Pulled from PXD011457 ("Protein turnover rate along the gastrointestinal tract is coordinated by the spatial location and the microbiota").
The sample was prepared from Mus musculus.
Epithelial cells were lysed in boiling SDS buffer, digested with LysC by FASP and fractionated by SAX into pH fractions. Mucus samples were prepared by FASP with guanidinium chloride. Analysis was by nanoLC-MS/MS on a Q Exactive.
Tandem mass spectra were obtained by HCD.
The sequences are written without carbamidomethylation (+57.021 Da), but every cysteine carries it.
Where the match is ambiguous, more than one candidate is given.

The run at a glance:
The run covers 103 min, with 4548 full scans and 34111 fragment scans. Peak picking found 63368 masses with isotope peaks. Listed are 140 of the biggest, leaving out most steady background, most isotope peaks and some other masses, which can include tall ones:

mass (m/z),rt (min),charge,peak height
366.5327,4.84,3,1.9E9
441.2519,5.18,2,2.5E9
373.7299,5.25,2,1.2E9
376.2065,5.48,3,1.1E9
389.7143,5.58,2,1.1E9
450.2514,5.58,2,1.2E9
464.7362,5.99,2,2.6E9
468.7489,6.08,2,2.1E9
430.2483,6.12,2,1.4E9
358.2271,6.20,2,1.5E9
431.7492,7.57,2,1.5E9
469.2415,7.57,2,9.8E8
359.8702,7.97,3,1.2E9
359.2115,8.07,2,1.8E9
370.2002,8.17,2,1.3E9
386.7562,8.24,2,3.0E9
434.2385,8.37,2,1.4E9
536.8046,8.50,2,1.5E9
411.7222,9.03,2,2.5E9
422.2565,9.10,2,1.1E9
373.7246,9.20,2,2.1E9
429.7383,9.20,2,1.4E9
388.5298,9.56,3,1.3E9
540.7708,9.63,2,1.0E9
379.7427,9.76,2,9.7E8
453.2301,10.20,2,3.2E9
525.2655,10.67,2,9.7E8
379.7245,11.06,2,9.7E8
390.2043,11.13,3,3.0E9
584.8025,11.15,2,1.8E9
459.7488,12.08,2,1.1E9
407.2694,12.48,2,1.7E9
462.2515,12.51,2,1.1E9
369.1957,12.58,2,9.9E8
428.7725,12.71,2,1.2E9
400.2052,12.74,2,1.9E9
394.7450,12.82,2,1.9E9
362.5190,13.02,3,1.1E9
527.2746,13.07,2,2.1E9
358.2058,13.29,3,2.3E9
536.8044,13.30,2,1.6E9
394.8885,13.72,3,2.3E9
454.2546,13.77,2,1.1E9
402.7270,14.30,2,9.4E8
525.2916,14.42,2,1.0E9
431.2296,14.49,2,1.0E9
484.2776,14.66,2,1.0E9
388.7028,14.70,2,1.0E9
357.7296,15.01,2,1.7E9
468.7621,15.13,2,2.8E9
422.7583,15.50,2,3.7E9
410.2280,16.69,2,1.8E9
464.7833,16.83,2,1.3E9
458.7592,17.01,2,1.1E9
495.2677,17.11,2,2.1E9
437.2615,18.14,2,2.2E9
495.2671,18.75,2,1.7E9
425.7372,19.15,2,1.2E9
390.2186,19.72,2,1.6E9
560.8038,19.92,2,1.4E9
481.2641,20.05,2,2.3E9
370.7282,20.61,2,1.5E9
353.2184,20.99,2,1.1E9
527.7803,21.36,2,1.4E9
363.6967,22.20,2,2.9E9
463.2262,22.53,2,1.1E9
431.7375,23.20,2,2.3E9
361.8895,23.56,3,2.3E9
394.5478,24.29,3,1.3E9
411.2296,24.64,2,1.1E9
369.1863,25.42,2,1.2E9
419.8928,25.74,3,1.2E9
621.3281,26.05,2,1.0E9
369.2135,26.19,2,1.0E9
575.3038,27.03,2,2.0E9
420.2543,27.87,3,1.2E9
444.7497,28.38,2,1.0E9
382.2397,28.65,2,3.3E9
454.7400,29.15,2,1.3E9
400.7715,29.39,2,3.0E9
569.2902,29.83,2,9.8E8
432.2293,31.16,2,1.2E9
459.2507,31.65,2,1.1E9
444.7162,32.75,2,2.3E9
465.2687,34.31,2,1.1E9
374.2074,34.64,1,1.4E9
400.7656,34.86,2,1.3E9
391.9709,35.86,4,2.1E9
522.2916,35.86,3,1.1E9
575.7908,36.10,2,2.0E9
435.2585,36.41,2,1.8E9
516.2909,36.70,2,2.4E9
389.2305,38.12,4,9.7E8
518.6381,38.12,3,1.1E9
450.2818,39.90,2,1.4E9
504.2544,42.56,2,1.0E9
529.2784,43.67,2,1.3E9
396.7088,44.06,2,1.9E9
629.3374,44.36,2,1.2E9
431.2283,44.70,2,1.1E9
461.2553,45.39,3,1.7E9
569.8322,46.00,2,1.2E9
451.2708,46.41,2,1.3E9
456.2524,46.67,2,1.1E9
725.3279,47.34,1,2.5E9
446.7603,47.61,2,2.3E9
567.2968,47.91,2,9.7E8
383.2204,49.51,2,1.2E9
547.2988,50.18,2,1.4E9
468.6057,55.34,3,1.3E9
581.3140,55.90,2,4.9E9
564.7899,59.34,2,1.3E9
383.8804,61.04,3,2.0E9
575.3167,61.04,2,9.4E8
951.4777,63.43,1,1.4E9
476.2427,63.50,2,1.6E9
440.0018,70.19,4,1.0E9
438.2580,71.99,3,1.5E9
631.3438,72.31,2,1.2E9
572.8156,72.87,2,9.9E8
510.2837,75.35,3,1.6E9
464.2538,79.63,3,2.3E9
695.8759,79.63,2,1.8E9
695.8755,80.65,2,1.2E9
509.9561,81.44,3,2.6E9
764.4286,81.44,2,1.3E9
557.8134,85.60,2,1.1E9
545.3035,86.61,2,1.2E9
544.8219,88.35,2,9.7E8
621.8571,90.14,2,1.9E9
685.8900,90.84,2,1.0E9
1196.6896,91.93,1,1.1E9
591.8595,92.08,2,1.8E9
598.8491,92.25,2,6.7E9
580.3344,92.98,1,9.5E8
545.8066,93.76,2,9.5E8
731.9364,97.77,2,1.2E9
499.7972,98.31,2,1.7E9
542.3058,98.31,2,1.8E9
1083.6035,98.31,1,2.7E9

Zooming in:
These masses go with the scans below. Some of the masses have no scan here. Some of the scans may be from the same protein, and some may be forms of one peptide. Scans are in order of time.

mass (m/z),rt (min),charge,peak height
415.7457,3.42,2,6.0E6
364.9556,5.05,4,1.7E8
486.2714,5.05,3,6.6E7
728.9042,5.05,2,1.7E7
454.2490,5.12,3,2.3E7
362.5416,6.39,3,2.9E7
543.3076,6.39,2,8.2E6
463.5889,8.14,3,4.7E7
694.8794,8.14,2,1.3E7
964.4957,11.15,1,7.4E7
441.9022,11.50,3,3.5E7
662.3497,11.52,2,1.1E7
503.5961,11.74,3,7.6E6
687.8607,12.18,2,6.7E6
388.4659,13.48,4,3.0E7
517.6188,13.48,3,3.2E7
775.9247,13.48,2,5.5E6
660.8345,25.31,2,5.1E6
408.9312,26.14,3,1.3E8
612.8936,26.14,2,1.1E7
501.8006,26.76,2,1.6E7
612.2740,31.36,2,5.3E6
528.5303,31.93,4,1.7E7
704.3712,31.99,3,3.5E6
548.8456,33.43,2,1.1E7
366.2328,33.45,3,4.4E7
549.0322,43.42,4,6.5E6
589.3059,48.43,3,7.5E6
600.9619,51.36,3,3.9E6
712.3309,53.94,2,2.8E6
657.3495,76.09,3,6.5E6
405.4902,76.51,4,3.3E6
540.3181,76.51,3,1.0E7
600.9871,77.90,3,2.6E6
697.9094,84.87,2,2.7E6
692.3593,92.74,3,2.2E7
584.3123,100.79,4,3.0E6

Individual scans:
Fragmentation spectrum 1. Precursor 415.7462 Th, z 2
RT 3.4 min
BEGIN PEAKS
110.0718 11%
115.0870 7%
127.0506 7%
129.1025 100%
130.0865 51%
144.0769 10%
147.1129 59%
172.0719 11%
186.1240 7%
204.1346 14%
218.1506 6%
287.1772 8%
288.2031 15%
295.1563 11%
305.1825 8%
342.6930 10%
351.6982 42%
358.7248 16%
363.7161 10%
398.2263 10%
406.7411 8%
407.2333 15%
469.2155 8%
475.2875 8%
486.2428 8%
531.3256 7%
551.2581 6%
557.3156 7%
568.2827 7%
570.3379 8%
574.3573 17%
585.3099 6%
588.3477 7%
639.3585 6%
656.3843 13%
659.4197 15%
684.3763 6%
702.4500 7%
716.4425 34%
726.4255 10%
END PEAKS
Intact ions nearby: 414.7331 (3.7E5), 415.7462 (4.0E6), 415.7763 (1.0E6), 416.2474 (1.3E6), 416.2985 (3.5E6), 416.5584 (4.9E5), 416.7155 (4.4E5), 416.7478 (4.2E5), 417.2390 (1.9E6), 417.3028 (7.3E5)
Candidate: NGGTRVVK - near certain
Fragment annotation: 147.1129 -> y1 | 659.4197 -> y6 | 716.4425 -> y7 | 358.7248 -> y7²⁺ | 172.0719 -> b2 | 486.2428 -> b5 | 585.3099 -> b6 | 684.3763 -> b7 | 342.6930 -> b7²⁺ | 129.1025 -> y1-H2O | 130.0865 -> y1-NH3 | 469.2155 -> b5-NH3 | 568.2827 -> b6-NH3 | 144.0769 -> a2 | 557.3156 -> a6 | 656.3843 -> a7 | 406.7411 -> parent-H2O²⁺ | 407.2333 -> parent-NH3²⁺

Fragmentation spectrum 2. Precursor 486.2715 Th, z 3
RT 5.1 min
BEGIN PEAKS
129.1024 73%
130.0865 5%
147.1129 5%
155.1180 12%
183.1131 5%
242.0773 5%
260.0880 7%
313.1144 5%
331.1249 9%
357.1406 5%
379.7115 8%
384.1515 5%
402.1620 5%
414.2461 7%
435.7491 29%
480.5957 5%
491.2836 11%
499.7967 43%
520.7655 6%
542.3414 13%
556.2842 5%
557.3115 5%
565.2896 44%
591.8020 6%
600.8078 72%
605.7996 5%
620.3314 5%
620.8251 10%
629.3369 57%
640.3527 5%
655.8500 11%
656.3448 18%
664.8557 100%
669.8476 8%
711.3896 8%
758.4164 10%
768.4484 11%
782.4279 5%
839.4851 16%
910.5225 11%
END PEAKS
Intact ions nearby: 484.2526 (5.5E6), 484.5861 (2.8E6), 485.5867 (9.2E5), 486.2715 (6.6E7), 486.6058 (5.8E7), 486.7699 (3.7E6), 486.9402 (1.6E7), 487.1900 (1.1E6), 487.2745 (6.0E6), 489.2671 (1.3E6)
Candidate: KAGSDAAASRPRAAK - near certain
Fragment annotation: 147.1129 -> y1 | 542.3414 -> y5 | 499.7967 -> y10²⁺ | 557.3115 -> y11²⁺ | 629.3369 -> y13²⁺ | 664.8557 -> y14²⁺ | 620.3314 -> b13²⁺ | 655.8500 -> b14²⁺ | 129.1024 -> y1-H2O | 130.0865 -> y1-NH3 | 768.4484 -> y7-NH3 | 839.4851 -> y8-NH3 | 910.5225 -> y9-NH3 | 491.2836 -> y10-NH3²⁺ | 620.8251 -> y13-NH3²⁺ | 656.3448 -> y14-NH3²⁺ | 183.1131 -> b2-NH3 | 480.5957 -> parent-NH3³⁺ | 242.0773 -> internal GSD-H2O | 260.0880 -> internal GSD | 331.1249 -> internal AGSD

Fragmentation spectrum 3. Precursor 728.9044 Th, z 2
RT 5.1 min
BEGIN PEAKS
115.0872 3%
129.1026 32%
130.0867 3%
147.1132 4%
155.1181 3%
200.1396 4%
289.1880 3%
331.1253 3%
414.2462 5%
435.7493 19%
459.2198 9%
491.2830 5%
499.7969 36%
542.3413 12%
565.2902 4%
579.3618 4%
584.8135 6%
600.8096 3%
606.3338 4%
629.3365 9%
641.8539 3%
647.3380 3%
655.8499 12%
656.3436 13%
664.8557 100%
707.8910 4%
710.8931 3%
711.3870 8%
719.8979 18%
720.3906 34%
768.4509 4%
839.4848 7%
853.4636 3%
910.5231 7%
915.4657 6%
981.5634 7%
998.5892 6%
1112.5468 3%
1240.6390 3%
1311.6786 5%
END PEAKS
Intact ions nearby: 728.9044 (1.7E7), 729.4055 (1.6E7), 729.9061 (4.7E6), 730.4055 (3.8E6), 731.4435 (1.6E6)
Same neutral mass as scan 2, at another charge and at about the same time. Recurring here: that scan's b14²⁺, y1, y5, y10²⁺, y13²⁺ and y14²⁺.
Candidate: KAGSDAAASRPRAAK - very likely
Fragment annotation: 147.1132 -> y1 | 289.1880 -> y3 | 542.3413 -> y5 | 998.5892 -> y10 | 499.7969 -> y10²⁺ | 629.3365 -> y13²⁺ | 664.8557 -> y14²⁺ | 200.1396 -> b2 | 459.2198 -> b5 | 915.4657 -> b10 | 584.8135 -> b12²⁺ | 655.8499 -> b14²⁺ | 129.1026 -> y1-H2O | 130.0867 -> y1-NH3 | 768.4509 -> y7-NH3 | 839.4848 -> y8-NH3 | 910.5231 -> y9-NH3 | 981.5634 -> y10-NH3 | 491.2830 -> y10-NH3²⁺ | 1240.6390 -> y13-NH3 | 1311.6786 -> y14-NH3 | 656.3436 -> y14-NH3²⁺ | 647.3380 -> b14-NH3²⁺ | 719.8979 -> parent-H2O²⁺ | 720.3906 -> parent-NH3²⁺ | 331.1253 -> internal AGSD

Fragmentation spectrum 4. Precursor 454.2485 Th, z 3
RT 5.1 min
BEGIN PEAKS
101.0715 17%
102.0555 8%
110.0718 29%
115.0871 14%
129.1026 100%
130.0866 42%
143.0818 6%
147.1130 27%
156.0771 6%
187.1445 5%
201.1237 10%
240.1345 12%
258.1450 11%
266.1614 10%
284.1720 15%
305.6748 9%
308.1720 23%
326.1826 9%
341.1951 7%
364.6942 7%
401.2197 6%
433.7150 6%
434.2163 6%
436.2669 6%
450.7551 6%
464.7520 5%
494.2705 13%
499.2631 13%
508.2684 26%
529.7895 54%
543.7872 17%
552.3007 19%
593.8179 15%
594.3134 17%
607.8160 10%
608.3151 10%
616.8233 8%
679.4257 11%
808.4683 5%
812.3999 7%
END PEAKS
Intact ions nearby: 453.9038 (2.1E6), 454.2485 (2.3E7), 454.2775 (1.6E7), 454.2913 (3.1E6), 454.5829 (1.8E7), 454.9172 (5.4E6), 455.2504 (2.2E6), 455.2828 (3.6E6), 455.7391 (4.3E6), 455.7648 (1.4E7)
Candidate: no reliable match

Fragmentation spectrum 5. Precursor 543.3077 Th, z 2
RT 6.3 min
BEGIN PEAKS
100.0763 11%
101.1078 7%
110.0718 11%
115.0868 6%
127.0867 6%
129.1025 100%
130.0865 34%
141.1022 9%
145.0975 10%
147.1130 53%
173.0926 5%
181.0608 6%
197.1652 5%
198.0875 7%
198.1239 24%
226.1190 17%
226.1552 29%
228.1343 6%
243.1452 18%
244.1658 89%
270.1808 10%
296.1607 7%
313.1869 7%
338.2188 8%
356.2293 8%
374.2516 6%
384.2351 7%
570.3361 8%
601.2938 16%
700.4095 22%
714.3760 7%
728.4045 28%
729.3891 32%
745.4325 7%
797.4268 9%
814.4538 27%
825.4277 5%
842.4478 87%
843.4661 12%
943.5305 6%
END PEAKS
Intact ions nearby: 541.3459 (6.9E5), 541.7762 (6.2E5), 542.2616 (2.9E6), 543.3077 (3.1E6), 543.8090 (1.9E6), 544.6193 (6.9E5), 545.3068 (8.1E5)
Candidate: VQRSVSANPK - near certain
Fragment annotation: 147.1130 -> y1 | 244.1658 -> y2 | 228.1343 -> b2 | 384.2351 -> b3 | 570.3361 -> b5 | 728.4045 -> b7 | 842.4478 -> b8 | 129.1025 -> y1-H2O | 130.0865 -> y1-NH3 | 226.1552 -> y2-H2O | 825.4277 -> b8-NH3 | 700.4095 -> a7 | 814.4538 -> a8 | 101.1078 -> imm. K

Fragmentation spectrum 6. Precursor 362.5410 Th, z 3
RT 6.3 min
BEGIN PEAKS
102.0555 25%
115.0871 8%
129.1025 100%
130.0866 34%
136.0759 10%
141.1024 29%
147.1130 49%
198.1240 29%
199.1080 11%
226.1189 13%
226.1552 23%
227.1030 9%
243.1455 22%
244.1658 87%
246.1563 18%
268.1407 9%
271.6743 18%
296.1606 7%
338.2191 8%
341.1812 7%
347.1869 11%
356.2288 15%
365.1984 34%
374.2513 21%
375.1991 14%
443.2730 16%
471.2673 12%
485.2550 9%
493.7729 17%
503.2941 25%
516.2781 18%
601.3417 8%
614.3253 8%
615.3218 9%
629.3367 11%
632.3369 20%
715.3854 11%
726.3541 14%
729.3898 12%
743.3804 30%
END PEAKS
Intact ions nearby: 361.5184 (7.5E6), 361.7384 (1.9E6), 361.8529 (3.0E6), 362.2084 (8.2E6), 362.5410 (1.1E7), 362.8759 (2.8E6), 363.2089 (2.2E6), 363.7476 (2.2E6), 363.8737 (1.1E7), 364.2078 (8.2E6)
Candidate: VQRSVSANPK - near certain
Fragment annotation: 147.1130 -> y1 | 244.1658 -> y2 | 516.2781 -> y5 | 493.7729 -> y9²⁺ | 471.2673 -> b4 | 129.1025 -> y1-H2O | 130.0866 -> y1-NH3 | 226.1552 -> y2-H2O | 341.1812 -> y3-NH3 | 485.2550 -> y9-NH3²⁺ | 443.2730 -> a4

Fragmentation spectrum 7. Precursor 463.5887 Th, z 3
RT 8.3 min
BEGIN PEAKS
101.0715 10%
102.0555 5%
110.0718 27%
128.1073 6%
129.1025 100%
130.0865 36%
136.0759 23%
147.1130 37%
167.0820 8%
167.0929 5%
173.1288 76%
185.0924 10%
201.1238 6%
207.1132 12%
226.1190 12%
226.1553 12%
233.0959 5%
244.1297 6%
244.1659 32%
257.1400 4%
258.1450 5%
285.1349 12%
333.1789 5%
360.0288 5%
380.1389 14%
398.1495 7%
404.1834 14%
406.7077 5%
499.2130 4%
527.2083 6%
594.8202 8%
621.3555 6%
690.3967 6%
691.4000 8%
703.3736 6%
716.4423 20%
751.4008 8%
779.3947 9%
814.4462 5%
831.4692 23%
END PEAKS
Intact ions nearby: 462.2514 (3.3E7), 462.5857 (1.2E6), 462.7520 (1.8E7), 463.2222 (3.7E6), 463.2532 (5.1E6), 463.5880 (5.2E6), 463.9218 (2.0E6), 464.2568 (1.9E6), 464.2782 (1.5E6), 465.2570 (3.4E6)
Candidate: TVGGDKN[Deamidated]GGTRVVK - very likely
Fragment annotation: 147.1130 -> y1 | 173.1288 -> y3²⁺ | 716.4423 -> y7 | 831.4692 -> y8 | 594.8202 -> y12²⁺ | 201.1238 -> b2 | 258.1450 -> b3 | 129.1025 -> y1-H2O | 130.0865 -> y1-NH3 | 814.4462 -> y8-NH3

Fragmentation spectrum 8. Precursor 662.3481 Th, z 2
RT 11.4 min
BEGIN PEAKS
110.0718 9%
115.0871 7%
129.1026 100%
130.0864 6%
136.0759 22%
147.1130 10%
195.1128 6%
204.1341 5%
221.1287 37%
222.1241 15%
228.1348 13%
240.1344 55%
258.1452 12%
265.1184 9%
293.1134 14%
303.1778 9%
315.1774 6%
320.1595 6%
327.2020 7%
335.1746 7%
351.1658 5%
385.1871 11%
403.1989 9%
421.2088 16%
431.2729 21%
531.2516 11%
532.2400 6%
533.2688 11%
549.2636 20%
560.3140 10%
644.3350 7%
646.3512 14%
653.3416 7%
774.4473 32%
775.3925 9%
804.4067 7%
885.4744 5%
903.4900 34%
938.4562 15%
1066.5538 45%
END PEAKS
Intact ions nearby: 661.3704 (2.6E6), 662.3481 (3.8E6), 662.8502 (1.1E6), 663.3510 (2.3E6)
Candidate: EKYEITEQRK - near certain
Fragment annotation: 147.1130 -> y1 | 431.2729 -> y3 | 560.3140 -> y4 | 774.4473 -> y6 | 903.4900 -> y7 | 1066.5538 -> y8 | 258.1452 -> b2 | 421.2088 -> b3 | 129.1026 -> y1-H2O | 130.0864 -> y1-NH3 | 644.3350 -> y5-NH3 | 885.4744 -> y7-H2O | 240.1344 -> b2-H2O | 403.1989 -> b3-H2O | 532.2400 -> b4-H2O | 653.3416 -> parent-H2O²⁺ | 265.1184 -> internal YE-CO | 293.1134 -> internal YE | 136.0759 -> imm. Y

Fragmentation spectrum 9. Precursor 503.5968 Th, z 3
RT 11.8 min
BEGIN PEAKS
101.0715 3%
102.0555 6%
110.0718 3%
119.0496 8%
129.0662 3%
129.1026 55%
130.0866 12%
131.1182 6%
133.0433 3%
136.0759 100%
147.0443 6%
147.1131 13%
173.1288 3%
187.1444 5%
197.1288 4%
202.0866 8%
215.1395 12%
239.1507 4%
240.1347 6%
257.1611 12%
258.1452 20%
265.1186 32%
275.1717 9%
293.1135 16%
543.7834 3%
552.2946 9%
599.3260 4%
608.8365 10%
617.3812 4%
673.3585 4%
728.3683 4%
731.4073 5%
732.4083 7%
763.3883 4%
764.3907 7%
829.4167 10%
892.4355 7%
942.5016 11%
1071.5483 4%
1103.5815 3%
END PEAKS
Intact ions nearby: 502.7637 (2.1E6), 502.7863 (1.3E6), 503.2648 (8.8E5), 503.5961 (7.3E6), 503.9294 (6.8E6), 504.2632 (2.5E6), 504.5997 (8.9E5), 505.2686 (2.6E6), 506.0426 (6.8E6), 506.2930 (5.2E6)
Candidate: YEITEQRKADQK - very likely
Fragment annotation: 147.1131 -> y1 | 275.1717 -> y2 | 1103.5815 -> y9 | 552.2946 -> y9²⁺ | 608.8365 -> y10²⁺ | 673.3585 -> y11²⁺ | 293.1135 -> b2 | 129.1026 -> y1-H2O | 130.0866 -> y1-NH3 | 257.1611 -> y2-H2O | 258.1452 -> y2-NH3 | 543.7834 -> y9-NH3²⁺ | 265.1186 -> a2 | 187.1444 -> internal IT-CO | 197.1288 -> internal IT-H2O | 215.1395 -> internal IT | 101.0715 -> imm. Q | 102.0555 -> imm. E | 136.0759 -> imm. Y

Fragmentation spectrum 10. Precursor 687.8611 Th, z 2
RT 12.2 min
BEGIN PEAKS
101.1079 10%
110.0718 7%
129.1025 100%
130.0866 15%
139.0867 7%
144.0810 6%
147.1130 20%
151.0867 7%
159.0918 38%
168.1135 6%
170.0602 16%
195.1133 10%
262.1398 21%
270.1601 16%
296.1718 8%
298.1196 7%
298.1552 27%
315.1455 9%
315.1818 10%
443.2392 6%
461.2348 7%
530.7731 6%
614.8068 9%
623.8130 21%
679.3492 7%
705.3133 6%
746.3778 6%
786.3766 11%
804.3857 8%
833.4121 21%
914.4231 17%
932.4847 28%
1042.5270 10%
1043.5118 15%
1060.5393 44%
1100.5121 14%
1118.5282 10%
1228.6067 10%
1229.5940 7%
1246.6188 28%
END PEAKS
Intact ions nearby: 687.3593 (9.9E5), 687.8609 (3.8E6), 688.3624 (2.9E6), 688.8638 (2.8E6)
Candidate: KWQVSREAQDK - near certain
Fragment annotation: 147.1130 -> y1 | 262.1398 -> y2 | 461.2348 -> y4 | 746.3778 -> y6 | 833.4121 -> y7 | 932.4847 -> y8 | 1060.5393 -> y9 | 530.7731 -> y9²⁺ | 1246.6188 -> y10 | 623.8130 -> y10²⁺ | 315.1818 -> b2 | 443.2392 -> b3 | 1228.6067 -> b10 | 614.8068 -> b10²⁺ | 129.1025 -> y1-H2O | 130.0866 -> y1-NH3 | 1042.5270 -> y9-H2O | 1043.5118 -> y9-NH3 | 1229.5940 -> y10-NH3 | 298.1552 -> b2-NH3 | 101.1079 -> a1 | 679.3492 -> parent-NH3²⁺ | 315.1455 -> internal WQ | 159.0918 -> imm. W

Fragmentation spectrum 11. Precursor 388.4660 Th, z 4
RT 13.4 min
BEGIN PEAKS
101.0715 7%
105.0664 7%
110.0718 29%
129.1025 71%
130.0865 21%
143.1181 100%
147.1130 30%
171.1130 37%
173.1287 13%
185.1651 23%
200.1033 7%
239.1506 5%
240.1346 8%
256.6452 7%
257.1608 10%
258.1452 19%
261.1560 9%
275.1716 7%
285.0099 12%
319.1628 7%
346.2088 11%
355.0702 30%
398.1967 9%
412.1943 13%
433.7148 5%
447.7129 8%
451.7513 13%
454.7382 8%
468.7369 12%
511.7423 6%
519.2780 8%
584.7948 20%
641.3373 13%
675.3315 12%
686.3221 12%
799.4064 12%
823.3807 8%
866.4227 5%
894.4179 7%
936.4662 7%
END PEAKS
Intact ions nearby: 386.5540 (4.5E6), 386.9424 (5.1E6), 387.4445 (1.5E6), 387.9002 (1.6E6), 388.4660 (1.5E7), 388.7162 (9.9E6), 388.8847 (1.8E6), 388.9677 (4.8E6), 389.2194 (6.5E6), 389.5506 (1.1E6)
Candidate: VAVLSQNRAEHAQK - very likely
Fragment annotation: 147.1130 -> y1 | 275.1716 -> y2 | 346.2088 -> y3 | 584.7948 -> y10²⁺ | 641.3373 -> y11²⁺ | 171.1130 -> b2 | 129.1025 -> y1-H2O | 130.0865 -> y1-NH3 | 257.1608 -> y2-H2O | 258.1452 -> y2-NH3 | 936.4662 -> y8-NH3 | 468.7369 -> y8-NH3²⁺ | 143.1181 -> a2 | 200.1033 -> internal AQ | 101.0715 -> imm. Q | 110.0718 -> imm. H

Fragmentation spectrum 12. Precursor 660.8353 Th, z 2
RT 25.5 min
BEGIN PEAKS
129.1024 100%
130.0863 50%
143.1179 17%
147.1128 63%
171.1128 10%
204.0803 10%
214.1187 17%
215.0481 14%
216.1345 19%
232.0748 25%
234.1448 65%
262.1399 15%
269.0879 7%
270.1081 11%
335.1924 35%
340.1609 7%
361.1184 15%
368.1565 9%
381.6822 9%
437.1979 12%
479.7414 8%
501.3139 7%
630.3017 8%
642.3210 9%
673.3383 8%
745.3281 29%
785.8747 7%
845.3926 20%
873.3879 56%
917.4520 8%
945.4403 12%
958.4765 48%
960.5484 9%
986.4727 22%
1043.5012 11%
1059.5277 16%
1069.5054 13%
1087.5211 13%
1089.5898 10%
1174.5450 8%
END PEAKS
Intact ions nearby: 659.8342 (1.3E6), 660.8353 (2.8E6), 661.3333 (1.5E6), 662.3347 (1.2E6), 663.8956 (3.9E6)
Candidate: ACEIRDQITSK - near certain
Fragment annotation: 147.1128 -> y1 | 234.1448 -> y2 | 335.1924 -> y3 | 960.5484 -> y8 | 1089.5898 -> y9 | 232.0748 -> b2 | 361.1184 -> b3 | 630.3017 -> b5 | 745.3281 -> b6 | 873.3879 -> b7 | 437.1979 -> b7²⁺ | 986.4727 -> b8 | 1087.5211 -> b9 | 1174.5450 -> b10 | 129.1024 -> y1-H2O | 130.0863 -> y1-NH3 | 216.1345 -> y2-H2O | 1069.5054 -> b9-H2O | 204.0803 -> a2 | 845.3926 -> a7 | 958.4765 -> a8 | 1059.5277 -> a9

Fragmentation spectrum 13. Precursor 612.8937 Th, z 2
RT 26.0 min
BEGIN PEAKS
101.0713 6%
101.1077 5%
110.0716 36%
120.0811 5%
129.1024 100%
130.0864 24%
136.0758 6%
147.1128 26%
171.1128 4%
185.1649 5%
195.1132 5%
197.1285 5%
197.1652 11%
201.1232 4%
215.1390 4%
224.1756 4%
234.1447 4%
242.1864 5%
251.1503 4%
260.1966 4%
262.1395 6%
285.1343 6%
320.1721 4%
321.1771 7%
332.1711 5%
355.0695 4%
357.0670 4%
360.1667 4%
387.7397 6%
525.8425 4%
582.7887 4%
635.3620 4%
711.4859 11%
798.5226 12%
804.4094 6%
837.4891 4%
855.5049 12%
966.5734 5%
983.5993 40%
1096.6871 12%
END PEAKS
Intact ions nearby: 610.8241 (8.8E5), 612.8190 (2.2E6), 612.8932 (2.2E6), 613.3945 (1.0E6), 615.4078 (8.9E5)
Candidate: KIGQSPVRVLK - near certain
Fragment annotation: 147.1128 -> y1 | 260.1966 -> y2 | 711.4859 -> y6 | 798.5226 -> y7 | 983.5993 -> y9 | 1096.6871 -> y10 | 242.1864 -> b2 | 129.1024 -> y1-H2O | 130.0864 -> y1-NH3 | 966.5734 -> y9-NH3 | 224.1756 -> b2-H2O | 101.1077 -> a1 | 101.0713 -> imm. Q

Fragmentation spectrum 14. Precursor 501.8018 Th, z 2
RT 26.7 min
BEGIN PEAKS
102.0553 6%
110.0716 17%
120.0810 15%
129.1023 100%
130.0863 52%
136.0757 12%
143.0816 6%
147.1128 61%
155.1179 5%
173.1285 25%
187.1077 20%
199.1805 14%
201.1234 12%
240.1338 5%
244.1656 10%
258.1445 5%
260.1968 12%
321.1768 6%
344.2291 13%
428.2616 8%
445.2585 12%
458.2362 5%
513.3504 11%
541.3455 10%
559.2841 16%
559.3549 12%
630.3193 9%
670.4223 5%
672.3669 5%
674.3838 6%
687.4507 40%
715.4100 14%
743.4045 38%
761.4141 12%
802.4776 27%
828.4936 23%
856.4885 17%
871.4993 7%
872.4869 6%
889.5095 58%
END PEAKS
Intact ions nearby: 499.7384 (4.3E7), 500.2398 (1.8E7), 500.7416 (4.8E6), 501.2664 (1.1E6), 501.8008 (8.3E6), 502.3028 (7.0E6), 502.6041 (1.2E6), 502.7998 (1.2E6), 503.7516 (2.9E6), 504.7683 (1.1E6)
Candidate: LSDSRIALK - near certain
Fragment annotation: 147.1128 -> y1 | 260.1968 -> y2 | 687.4507 -> y6 | 344.2291 -> y6²⁺ | 802.4776 -> y7 | 889.5095 -> y8 | 445.2585 -> y8²⁺ | 201.1234 -> b2 | 559.2841 -> b5 | 672.3669 -> b6 | 743.4045 -> b7 | 856.4885 -> b8 | 129.1023 -> y1-H2O | 130.0863 -> y1-NH3 | 670.4223 -> y6-NH3 | 871.4993 -> y8-H2O | 872.4869 -> y8-NH3 | 173.1285 -> a2 | 715.4100 -> a7 | 828.4936 -> a8 | 428.2616 -> internal SRIA

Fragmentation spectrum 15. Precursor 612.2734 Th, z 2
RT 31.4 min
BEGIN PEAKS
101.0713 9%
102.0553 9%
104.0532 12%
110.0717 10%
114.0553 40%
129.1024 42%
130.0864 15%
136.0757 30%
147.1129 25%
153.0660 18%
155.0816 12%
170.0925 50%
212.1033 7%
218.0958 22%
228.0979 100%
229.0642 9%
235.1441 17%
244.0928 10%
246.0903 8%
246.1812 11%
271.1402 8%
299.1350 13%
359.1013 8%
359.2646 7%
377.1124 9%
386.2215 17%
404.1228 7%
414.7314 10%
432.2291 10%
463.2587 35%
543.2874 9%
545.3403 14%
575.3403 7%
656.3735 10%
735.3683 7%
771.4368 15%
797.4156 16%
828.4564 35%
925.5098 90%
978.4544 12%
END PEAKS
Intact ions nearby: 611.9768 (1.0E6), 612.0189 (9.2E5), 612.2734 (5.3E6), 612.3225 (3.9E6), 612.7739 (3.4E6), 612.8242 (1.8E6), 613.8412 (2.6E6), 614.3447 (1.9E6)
Candidate: NMDQCSEIVK - near certain
Fragment annotation: 147.1129 -> y1 | 246.1812 -> y2 | 359.2646 -> y3 | 575.3403 -> y5 | 735.3683 -> y6 | 978.4544 -> y8 | 246.0903 -> b2 | 129.1024 -> y1-H2O | 130.0864 -> y1-NH3 | 229.0642 -> b2-NH3 | 218.0958 -> a2 | 101.0713 -> imm. Q | 102.0553 -> imm. E | 104.0532 -> imm. M

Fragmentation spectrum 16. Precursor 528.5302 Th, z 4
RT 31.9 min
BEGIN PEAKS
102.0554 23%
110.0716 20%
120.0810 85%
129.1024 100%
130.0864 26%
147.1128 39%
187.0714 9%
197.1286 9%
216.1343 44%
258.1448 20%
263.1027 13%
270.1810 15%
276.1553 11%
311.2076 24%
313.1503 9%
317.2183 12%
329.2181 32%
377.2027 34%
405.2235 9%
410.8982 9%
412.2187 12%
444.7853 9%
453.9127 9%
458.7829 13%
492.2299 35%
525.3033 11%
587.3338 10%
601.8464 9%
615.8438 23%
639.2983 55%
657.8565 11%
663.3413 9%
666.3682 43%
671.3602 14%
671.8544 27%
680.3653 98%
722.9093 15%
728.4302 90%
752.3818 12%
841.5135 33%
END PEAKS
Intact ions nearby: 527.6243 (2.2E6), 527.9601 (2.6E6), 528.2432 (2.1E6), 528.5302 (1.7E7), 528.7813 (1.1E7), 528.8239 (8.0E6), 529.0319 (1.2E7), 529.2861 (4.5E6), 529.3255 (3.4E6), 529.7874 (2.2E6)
Candidate: QLRKPRHQEGEIFDTEK - near certain
Fragment annotation: 147.1128 -> y1 | 276.1553 -> y2 | 377.2027 -> y3 | 492.2299 -> y4 | 639.2983 -> y5 | 752.3818 -> y6 | 458.7829 -> b7²⁺ | 587.3338 -> b9²⁺ | 615.8438 -> b10²⁺ | 410.8982 -> b10³⁺ | 680.3653 -> b11²⁺ | 453.9127 -> b11³⁺ | 129.1024 -> y1-H2O | 130.0864 -> y1-NH3 | 258.1448 -> y2-H2O | 671.3602 -> b11-H2O²⁺ | 671.8544 -> b11-NH3²⁺ | 187.0714 -> internal EG | 263.1027 -> internal FD | 102.0554 -> imm. E | 110.0716 -> imm. H | 120.0810 -> imm. F
Probably mixed in: SKLPNTVLGK, 2+, precursor 528.82. Ions: 216.1343 -> b2 | 317.2183 -> y3 | 329.2181 -> b3 | 728.4302 -> y7 | 841.5135 -> y8

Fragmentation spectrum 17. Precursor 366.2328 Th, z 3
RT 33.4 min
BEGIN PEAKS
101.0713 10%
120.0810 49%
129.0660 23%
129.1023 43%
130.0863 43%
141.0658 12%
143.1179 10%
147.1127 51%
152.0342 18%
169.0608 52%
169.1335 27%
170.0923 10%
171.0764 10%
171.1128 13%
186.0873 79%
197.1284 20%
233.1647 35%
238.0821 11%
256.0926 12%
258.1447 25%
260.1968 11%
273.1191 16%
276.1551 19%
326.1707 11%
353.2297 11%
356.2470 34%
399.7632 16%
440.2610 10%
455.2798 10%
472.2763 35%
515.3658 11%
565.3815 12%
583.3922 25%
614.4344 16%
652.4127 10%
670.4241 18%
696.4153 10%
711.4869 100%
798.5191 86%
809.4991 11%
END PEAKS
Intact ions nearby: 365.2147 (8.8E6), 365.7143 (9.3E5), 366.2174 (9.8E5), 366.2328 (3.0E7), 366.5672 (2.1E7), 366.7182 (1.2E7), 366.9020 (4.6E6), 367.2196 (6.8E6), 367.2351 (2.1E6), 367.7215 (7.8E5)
Relative to scan 13, this peptide measures about 128.10 Da lighter. Shared peaks include that scan's y1, y2, y6 and y7.
Candidate: IGQSPVRVLK - near certain
Fragment annotation: 147.1127 -> y1 | 260.1968 -> y2 | 515.3658 -> y4 | 614.4344 -> y5 | 711.4869 -> y6 | 356.2470 -> y6²⁺ | 798.5191 -> y7 | 399.7632 -> y7²⁺ | 171.1128 -> b2 | 129.1023 -> y1-H2O | 130.0863 -> y1-NH3 | 455.2798 -> y8-NH3²⁺ | 143.1179 -> a2 | 273.1191 -> internal GQS | 353.2297 -> internal PVR | 440.2610 -> internal SPVR | 565.3815 -> internal PVRVL | 101.0713 -> imm. Q

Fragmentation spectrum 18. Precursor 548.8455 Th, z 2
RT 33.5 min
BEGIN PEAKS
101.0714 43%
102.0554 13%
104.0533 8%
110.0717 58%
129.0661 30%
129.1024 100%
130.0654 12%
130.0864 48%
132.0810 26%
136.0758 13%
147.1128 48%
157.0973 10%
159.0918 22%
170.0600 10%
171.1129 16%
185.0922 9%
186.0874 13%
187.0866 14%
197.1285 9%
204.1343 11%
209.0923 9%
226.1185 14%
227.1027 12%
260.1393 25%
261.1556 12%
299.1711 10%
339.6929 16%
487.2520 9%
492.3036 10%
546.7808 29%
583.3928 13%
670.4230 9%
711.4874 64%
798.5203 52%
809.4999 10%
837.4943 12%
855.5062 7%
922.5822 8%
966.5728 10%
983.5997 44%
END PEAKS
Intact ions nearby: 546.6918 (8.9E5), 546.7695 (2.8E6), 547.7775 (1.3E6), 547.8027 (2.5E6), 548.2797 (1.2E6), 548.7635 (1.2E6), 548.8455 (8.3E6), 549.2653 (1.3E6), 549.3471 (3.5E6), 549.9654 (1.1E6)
Same neutral mass as scan 17, at another charge and at about the same time. The peaks in common include scan 17's b2, y1, y6 and y7.
Candidate: IGQSPVRVLK - near certain
Fragment annotation: 147.1128 -> y1 | 711.4874 -> y6 | 798.5203 -> y7 | 983.5997 -> y9 | 492.3036 -> y9²⁺ | 171.1129 -> b2 | 299.1711 -> b3 | 837.4943 -> b8 | 129.1024 -> y1-H2O | 130.0864 -> y1-NH3 | 966.5728 -> y9-NH3 | 809.4999 -> a8 | 101.0714 -> imm. Q

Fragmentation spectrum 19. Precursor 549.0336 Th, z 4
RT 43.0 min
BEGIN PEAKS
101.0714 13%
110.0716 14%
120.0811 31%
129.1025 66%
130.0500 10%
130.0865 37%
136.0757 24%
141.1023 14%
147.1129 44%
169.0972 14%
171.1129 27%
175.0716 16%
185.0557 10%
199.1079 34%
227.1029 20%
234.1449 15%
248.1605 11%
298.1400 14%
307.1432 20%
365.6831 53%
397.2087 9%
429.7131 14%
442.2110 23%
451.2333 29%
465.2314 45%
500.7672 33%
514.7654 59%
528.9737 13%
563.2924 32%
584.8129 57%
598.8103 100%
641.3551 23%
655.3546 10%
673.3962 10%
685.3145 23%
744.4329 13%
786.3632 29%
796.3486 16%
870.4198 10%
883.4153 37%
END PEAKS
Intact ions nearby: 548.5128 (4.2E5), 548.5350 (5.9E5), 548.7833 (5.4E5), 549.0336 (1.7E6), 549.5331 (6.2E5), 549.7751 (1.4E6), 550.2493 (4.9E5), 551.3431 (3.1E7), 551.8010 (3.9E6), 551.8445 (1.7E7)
Candidate: QRRSSDQAVPAIPTSNSYSK with an M+1 precursor - near certain
Fragment annotation: 147.1129 -> y1 | 234.1449 -> y2 | 397.2087 -> y3 | 199.1079 -> y3²⁺ | 685.3145 -> y6 | 786.3632 -> y7 | 883.4153 -> y8 | 442.2110 -> y8²⁺ | 365.6831 -> b6²⁺ | 429.7131 -> b7²⁺ | 465.2314 -> b8²⁺ | 514.7654 -> b9²⁺ | 563.2924 -> b10²⁺ | 598.8103 -> b11²⁺ | 655.3546 -> b12²⁺ | 129.1025 -> y1-H2O | 130.0865 -> y1-NH3 | 101.0714 -> a1 | 141.1023 -> internal PA-CO | 169.0972 -> internal PA | 171.1129 -> internal AV | 175.0716 -> internal SS | 136.0757 -> imm. Y

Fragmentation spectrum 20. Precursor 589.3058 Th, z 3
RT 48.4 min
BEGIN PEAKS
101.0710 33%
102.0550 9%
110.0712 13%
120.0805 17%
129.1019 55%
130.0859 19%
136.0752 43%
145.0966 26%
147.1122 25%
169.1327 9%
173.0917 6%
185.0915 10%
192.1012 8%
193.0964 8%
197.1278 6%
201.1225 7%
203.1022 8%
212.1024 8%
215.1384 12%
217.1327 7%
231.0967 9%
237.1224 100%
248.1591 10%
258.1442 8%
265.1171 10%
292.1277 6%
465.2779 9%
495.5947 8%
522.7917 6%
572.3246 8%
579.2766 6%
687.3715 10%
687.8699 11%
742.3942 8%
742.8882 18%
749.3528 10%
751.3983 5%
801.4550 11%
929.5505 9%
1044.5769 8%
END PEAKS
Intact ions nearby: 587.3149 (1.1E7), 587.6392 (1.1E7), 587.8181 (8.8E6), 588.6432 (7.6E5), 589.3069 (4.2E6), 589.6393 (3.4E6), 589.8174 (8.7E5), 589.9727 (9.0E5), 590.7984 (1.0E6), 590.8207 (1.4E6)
Candidate: TYQTEVDKLRAANEK - near certain
Fragment annotation: 147.1122 -> y1 | 801.4550 -> y7 | 929.5505 -> y8 | 465.2779 -> y8²⁺ | 1044.5769 -> y9 | 522.7917 -> y9²⁺ | 572.3246 -> y10²⁺ | 687.3715 -> y12²⁺ | 751.3983 -> y13²⁺ | 265.1171 -> b2 | 129.1019 -> y1-H2O | 130.0859 -> y1-NH3 | 258.1442 -> y2-H2O | 742.3942 -> y13-H2O²⁺ | 742.8882 -> y13-NH3²⁺ | 237.1224 -> a2 | 203.1022 -> internal TE-CO | 231.0967 -> internal TE | 292.1277 -> internal YQ | 101.0710 -> imm. Q | 102.0550 -> imm. E | 136.0752 -> imm. Y | 687.8699 -> y12²⁺ M+1

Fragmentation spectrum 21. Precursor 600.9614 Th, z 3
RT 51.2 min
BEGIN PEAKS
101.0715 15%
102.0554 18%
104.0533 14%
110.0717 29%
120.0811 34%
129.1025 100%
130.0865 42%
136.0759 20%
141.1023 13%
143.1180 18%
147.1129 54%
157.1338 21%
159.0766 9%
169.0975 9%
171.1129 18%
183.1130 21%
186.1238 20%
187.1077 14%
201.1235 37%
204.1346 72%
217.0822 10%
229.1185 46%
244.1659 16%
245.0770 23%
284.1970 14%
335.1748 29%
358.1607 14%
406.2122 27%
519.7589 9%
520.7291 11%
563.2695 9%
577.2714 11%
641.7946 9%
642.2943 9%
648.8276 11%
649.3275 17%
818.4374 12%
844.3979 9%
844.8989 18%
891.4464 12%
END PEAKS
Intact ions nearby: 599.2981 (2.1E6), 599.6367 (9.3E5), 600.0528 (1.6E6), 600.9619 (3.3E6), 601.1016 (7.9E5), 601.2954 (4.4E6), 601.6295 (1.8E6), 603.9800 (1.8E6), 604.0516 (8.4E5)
Candidate: IDEFPRHGSNLEAMGK - near certain
Fragment annotation: 147.1129 -> y1 | 204.1346 -> y2 | 335.1748 -> y3 | 406.2122 -> y4 | 648.8276 -> y12²⁺ | 844.3979 -> y15²⁺ | 563.2695 -> y15³⁺ | 229.1185 -> b2 | 358.1607 -> b3 | 577.2714 -> b10²⁺ | 129.1025 -> y1-H2O | 130.0865 -> y1-NH3 | 186.1238 -> y2-H2O | 187.1077 -> y2-NH3 | 201.1235 -> a2 | 217.0822 -> internal DE-CO | 245.0770 -> internal DE | 102.0554 -> imm. E | 104.0533 -> imm. M | 110.0717 -> imm. H | 120.0811 -> imm. F | 649.3275 -> y12²⁺ M+1 | 844.8989 -> y15²⁺ M+1

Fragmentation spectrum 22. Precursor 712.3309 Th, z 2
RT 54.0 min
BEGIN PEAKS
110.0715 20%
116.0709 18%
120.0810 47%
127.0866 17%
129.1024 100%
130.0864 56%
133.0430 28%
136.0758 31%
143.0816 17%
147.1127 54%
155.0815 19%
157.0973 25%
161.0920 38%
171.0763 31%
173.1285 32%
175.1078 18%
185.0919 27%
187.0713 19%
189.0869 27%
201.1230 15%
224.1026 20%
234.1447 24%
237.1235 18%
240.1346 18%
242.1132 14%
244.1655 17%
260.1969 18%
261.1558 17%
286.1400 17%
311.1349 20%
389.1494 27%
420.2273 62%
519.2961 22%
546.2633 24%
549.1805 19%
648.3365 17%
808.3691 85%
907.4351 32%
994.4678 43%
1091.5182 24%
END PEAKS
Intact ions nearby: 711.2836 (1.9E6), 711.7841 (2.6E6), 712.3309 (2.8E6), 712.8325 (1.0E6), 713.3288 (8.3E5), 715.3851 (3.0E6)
Candidate: TSSGPSVCEVCLK - near certain
Fragment annotation: 147.1127 -> y1 | 260.1969 -> y2 | 420.2273 -> y3 | 519.2961 -> y4 | 648.3365 -> y5 | 808.3691 -> y6 | 907.4351 -> y7 | 994.4678 -> y8 | 1091.5182 -> y9 | 546.2633 -> y9²⁺ | 189.0869 -> b2 | 129.1024 -> y1-H2O | 130.0864 -> y1-NH3 | 171.0763 -> b2-H2O | 161.0920 -> a2 | 127.0866 -> internal GP-CO | 155.0815 -> internal GP | 157.0973 -> internal PS-CO | 185.0919 -> internal PS | 224.1026 -> internal SGP-H2O | 242.1132 -> internal SGP | 389.1494 -> internal VCE | 549.1805 -> internal CEVC | 133.0430 -> imm. C(cam)

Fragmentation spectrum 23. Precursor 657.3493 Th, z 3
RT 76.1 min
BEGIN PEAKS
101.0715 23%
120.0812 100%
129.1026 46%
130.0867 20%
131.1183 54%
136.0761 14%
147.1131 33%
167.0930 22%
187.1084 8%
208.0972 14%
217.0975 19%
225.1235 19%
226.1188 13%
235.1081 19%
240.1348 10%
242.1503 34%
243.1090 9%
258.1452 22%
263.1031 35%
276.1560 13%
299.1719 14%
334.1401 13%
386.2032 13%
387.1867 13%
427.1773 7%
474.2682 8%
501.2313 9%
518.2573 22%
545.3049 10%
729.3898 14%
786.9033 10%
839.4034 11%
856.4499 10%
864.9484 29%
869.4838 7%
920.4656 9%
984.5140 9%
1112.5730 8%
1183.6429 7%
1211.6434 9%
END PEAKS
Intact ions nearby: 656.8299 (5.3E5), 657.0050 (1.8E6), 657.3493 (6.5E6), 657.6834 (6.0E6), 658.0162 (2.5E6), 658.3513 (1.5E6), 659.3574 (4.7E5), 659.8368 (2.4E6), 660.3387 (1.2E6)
Candidate: LQGVDLDRTVQQVNQEK - very likely
Fragment annotation: 147.1131 -> y1 | 276.1560 -> y2 | 518.2573 -> y4 | 729.3898 -> y12²⁺ | 786.9033 -> y13²⁺ | 864.9484 -> y15²⁺ | 242.1503 -> b2 | 299.1719 -> b3 | 129.1026 -> y1-H2O | 130.0867 -> y1-NH3 | 258.1452 -> y2-H2O | 386.2032 -> y3-H2O | 387.1867 -> y3-NH3 | 501.2313 -> y4-NH3 | 1211.6434 -> y10-H2O | 920.4656 -> y16-NH3²⁺ | 225.1235 -> b2-NH3 | 101.0715 -> imm. Q

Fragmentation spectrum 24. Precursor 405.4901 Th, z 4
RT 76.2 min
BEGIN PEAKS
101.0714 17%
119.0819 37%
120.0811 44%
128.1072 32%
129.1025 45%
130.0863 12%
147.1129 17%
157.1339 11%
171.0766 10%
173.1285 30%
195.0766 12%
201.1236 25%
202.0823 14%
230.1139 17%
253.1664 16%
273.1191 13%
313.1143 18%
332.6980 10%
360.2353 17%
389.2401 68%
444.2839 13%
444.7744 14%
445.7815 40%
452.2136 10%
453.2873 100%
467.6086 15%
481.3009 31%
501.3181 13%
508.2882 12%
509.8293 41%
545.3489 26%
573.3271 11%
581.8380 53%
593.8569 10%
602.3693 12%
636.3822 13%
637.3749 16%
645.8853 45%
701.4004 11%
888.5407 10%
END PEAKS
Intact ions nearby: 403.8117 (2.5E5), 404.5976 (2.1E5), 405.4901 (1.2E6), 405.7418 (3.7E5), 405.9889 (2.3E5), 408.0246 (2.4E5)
Candidate: VTQSNAILRYLGRK - near certain
Fragment annotation: 147.1129 -> y1 | 360.2353 -> y3 | 636.3822 -> y5 | 453.2873 -> y7²⁺ | 509.8293 -> y8²⁺ | 545.3489 -> y9²⁺ | 602.3693 -> y10²⁺ | 645.8853 -> y11²⁺ | 201.1236 -> b2 | 129.1025 -> y1-H2O | 130.0863 -> y1-NH3 | 888.5407 -> y7-NH3 | 444.7744 -> y7-NH3²⁺ | 501.3181 -> y8-NH3²⁺ | 593.8569 -> y10-NH3²⁺ | 637.3749 -> y11-NH3²⁺ | 701.4004 -> y12-NH3²⁺ | 173.1285 -> a2 | 202.0823 -> internal SN | 230.1139 -> internal TQ | 273.1191 -> internal SNA | 101.0714 -> imm. Q

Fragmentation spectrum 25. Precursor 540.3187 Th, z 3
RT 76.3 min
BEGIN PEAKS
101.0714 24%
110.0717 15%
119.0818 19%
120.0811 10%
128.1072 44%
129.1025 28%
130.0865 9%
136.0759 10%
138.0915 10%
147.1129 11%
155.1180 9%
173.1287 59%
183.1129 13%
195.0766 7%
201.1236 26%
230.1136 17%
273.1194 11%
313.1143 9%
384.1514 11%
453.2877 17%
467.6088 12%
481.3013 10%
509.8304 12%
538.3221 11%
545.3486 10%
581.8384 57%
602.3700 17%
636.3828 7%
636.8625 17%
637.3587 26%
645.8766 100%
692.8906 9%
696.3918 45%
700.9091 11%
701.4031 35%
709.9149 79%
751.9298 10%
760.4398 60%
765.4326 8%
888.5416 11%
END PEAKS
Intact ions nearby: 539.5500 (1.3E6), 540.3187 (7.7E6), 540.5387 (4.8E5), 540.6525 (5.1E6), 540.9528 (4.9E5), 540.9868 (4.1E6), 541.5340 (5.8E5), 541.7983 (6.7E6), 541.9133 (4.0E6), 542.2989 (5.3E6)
Same neutral mass as scan 24, in a different charge state and at about the same time. Recurring here: that scan's b2, y1, y5, y7²⁺, y8²⁺, y9²⁺ and y10²⁺.
Candidate: VTQSNAILRYLGRK - near certain
Fragment annotation: 147.1129 -> y1 | 636.3828 -> y5 | 453.2877 -> y7²⁺ | 509.8304 -> y8²⁺ | 545.3486 -> y9²⁺ | 602.3700 -> y10²⁺ | 709.9149 -> y12²⁺ | 760.4398 -> y13²⁺ | 201.1236 -> b2 | 129.1025 -> y1-H2O | 130.0865 -> y1-NH3 | 888.5416 -> y7-NH3 | 700.9091 -> y12-H2O²⁺ | 701.4031 -> y12-NH3²⁺ | 751.9298 -> y13-NH3²⁺ | 183.1129 -> b2-H2O | 173.1287 -> a2 | 230.1136 -> internal TQ | 273.1194 -> internal SNA | 101.0714 -> imm. Q | 136.0759 -> imm. Y

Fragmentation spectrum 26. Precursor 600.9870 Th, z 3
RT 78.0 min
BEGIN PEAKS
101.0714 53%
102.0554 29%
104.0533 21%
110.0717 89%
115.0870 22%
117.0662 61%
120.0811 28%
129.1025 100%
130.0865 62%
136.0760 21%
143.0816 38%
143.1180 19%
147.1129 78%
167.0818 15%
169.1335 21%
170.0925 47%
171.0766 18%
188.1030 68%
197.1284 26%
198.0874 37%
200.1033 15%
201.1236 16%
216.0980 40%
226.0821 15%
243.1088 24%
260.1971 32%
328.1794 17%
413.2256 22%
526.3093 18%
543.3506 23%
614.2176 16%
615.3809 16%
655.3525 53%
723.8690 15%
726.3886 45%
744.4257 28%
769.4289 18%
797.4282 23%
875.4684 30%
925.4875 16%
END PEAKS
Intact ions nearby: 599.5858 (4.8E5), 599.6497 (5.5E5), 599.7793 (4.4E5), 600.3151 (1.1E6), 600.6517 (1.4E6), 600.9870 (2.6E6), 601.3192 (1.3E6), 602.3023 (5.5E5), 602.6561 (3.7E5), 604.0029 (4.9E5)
Candidate: QRQLEAAQMENQLLK with an M+1 precursor - near certain
Fragment annotation: 147.1129 -> y1 | 260.1971 -> y2 | 615.3809 -> y5 | 744.4257 -> y6 | 875.4684 -> y7 | 413.2256 -> b3 | 526.3093 -> b4 | 655.3525 -> b5 | 328.1794 -> b5²⁺ | 726.3886 -> b6 | 797.4282 -> b7 | 925.4875 -> b8 | 129.1025 -> y1-H2O | 130.0865 -> y1-NH3 | 101.0714 -> a1 | 769.4289 -> a7 | 102.0554 -> imm. E | 104.0533 -> imm. M

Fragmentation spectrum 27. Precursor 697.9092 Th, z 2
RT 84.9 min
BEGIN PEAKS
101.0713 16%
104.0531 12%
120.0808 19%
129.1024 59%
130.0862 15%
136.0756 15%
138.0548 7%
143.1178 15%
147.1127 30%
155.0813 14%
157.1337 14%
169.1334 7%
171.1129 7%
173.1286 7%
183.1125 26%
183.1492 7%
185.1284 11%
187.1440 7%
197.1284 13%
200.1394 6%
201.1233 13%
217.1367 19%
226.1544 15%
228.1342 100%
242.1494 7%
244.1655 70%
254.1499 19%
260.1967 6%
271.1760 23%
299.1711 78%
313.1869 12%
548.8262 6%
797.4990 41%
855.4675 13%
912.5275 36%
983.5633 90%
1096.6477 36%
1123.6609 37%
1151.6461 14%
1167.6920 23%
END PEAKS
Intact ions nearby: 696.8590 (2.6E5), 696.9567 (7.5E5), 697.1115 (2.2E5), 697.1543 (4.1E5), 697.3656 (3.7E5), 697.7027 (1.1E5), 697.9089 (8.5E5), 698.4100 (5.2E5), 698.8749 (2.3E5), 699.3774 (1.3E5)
Candidate: GAVAIADAVRGGLPK - near certain
Fragment annotation: 147.1127 -> y1 | 244.1655 -> y2 | 797.4990 -> y8 | 912.5275 -> y9 | 983.5633 -> y10 | 1096.6477 -> y11 | 548.8262 -> y11²⁺ | 1167.6920 -> y12 | 228.1342 -> b3 | 299.1711 -> b4 | 1151.6461 -> b13 | 129.1024 -> y1-H2O | 130.0862 -> y1-NH3 | 226.1544 -> y2-H2O | 101.0713 -> a2 | 200.1394 -> a3 | 271.1760 -> a4 | 1123.6609 -> a13 | 143.1178 -> internal AV-CO | 157.1337 -> internal AI-CO | 171.1129 -> internal AV | 185.1284 -> internal AI | 242.1494 -> internal AVA

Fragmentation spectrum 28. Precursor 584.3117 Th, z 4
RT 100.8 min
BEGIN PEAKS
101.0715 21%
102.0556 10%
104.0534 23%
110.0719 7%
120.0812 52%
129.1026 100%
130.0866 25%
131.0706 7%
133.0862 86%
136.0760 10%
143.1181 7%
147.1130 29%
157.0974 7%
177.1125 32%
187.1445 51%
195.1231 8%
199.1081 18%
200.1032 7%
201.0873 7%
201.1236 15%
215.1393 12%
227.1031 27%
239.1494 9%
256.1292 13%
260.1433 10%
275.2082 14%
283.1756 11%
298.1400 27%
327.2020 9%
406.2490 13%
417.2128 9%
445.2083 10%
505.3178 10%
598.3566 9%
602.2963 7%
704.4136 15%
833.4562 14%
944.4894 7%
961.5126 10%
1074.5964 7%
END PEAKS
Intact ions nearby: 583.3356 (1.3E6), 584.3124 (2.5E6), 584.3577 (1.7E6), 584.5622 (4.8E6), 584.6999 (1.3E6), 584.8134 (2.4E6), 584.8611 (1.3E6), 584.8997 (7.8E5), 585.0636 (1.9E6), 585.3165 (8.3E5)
Candidate: TLKPGTMSPEAFLQEAQVMKK - near certain
Fragment annotation: 147.1130 -> y1 | 275.2082 -> y2 | 406.2490 -> y3 | 505.3178 -> y4 | 704.4136 -> y6 | 833.4562 -> y7 | 961.5126 -> y8 | 1074.5964 -> y9 | 215.1393 -> b2 | 598.3566 -> b6 | 129.1026 -> y1-H2O | 130.0866 -> y1-NH3 | 944.4894 -> y8-NH3 | 187.1445 -> a2 | 256.1292 -> internal PGT | 283.1756 -> internal KPG | 298.1400 -> internal PEA | 445.2083 -> internal PEAF | 101.0715 -> imm. Q | 102.0556 -> imm. E | 104.0534 -> imm. M | 120.0812 -> imm. F

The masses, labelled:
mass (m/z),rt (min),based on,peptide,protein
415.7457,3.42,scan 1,NGGTRVVK,Rpl6
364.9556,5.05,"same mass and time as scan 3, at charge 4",KAGSDAAASRPRAAK,Rpl6
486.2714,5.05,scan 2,KAGSDAAASRPRAAK,Rpl6
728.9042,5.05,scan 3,KAGSDAAASRPRAAK,Rpl6
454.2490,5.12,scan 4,not assigned,-
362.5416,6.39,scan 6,VQRSVSANPK,Mark2
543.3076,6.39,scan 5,VQRSVSANPK,Mark2
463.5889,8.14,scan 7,TVGGDKN[Deamidated]GGTRVVK,Rpl6
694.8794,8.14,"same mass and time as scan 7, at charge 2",TVGGDKN[Deamidated]GGTRVVK,Rpl6
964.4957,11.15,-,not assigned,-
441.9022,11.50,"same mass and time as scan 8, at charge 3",EKYEITEQRK,Rpl6
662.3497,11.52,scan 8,EKYEITEQRK,Rpl6
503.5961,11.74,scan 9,YEITEQRKADQK,Rpl6
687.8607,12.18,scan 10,KWQVSREAQDK,Acat2
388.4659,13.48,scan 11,VAVLSQNRAEHAQK,Acat2
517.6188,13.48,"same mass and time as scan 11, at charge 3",VAVLSQNRAEHAQK,Acat2
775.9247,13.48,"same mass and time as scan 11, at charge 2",VAVLSQNRAEHAQK,Acat2
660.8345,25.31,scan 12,ACEIRDQITSK,Rad50
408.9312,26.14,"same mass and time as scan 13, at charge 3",KIGQSPVRVLK,Cryl1
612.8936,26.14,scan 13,KIGQSPVRVLK,Cryl1
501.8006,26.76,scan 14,LSDSRIALK,Frg1
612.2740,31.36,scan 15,NMDQCSEIVK,Rad50
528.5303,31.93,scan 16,QLRKPRHQEGEIFDTEK,Rpl6
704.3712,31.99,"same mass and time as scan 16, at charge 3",QLRKPRHQEGEIFDTEK,Rpl6
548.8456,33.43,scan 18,IGQSPVRVLK,Cryl1
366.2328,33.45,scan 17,IGQSPVRVLK,Cryl1
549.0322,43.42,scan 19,QRRSSDQAVPAIPTSNSYSK with an M+1 precursor,Mark2
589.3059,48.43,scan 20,TYQTEVDKLRAANEK,Clip2
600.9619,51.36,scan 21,IDEFPRHGSNLEAMGK,Acat2
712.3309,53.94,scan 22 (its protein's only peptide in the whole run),TSSGPSVCEVCLK,Zfp869 (rests on one peptide)
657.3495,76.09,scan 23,LQGVDLDRTVQQVNQEK,Rad50
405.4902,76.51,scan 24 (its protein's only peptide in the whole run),VTQSNAILRYLGRK,Gstm3 (or a close relative) (rests on one peptide)
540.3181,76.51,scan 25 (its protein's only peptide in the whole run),VTQSNAILRYLGRK,Gstm3 (or a close relative) (rests on one peptide)
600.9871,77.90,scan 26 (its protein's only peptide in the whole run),QRQLEAAQMENQLLK with an M+1 precursor,Myzap (rests on one peptide)
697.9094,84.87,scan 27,GAVAIADAVRGGLPK,Rangap1
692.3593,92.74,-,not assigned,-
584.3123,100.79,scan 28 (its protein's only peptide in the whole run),TLKPGTMSPEAFLQEAQVMKK,Src (rests on one peptide)

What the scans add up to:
- Scans 1, 2, 3, 7, 8, 9 and 16: 6 peptides of Large ribosomal subunit protein eL6 (Rpl6, P47911). These scans cover residues 18-32, 103-116 and 229-259 of its 296 residues.
- Scans 5, 6 and 19: 2 peptides of Serine/threonine-protein kinase MARK2 (Mark2, Q05512). These scans cover residues 395-424 of its 776 residues.
- Scans 10, 11 and 21: 3 peptides of Acetyl-CoA acetyltransferase, cytosolic (Acat2, Q8CAY6). These scans cover residues 170-194 and 218-233 of its 397 residues.
- Scans 12, 15 and 23: 3 peptides of DNA repair protein RAD50 (Rad50, P70388). These scans cover residues 220-230, 816-832 and 1292-1301 of its 1312 residues.
- Scans 13, 17 and 18: 2 peptides of Lambda-crystallin homolog (Cryl1, Q99KP3). These scans cover residues 178-188 of its 319 residues.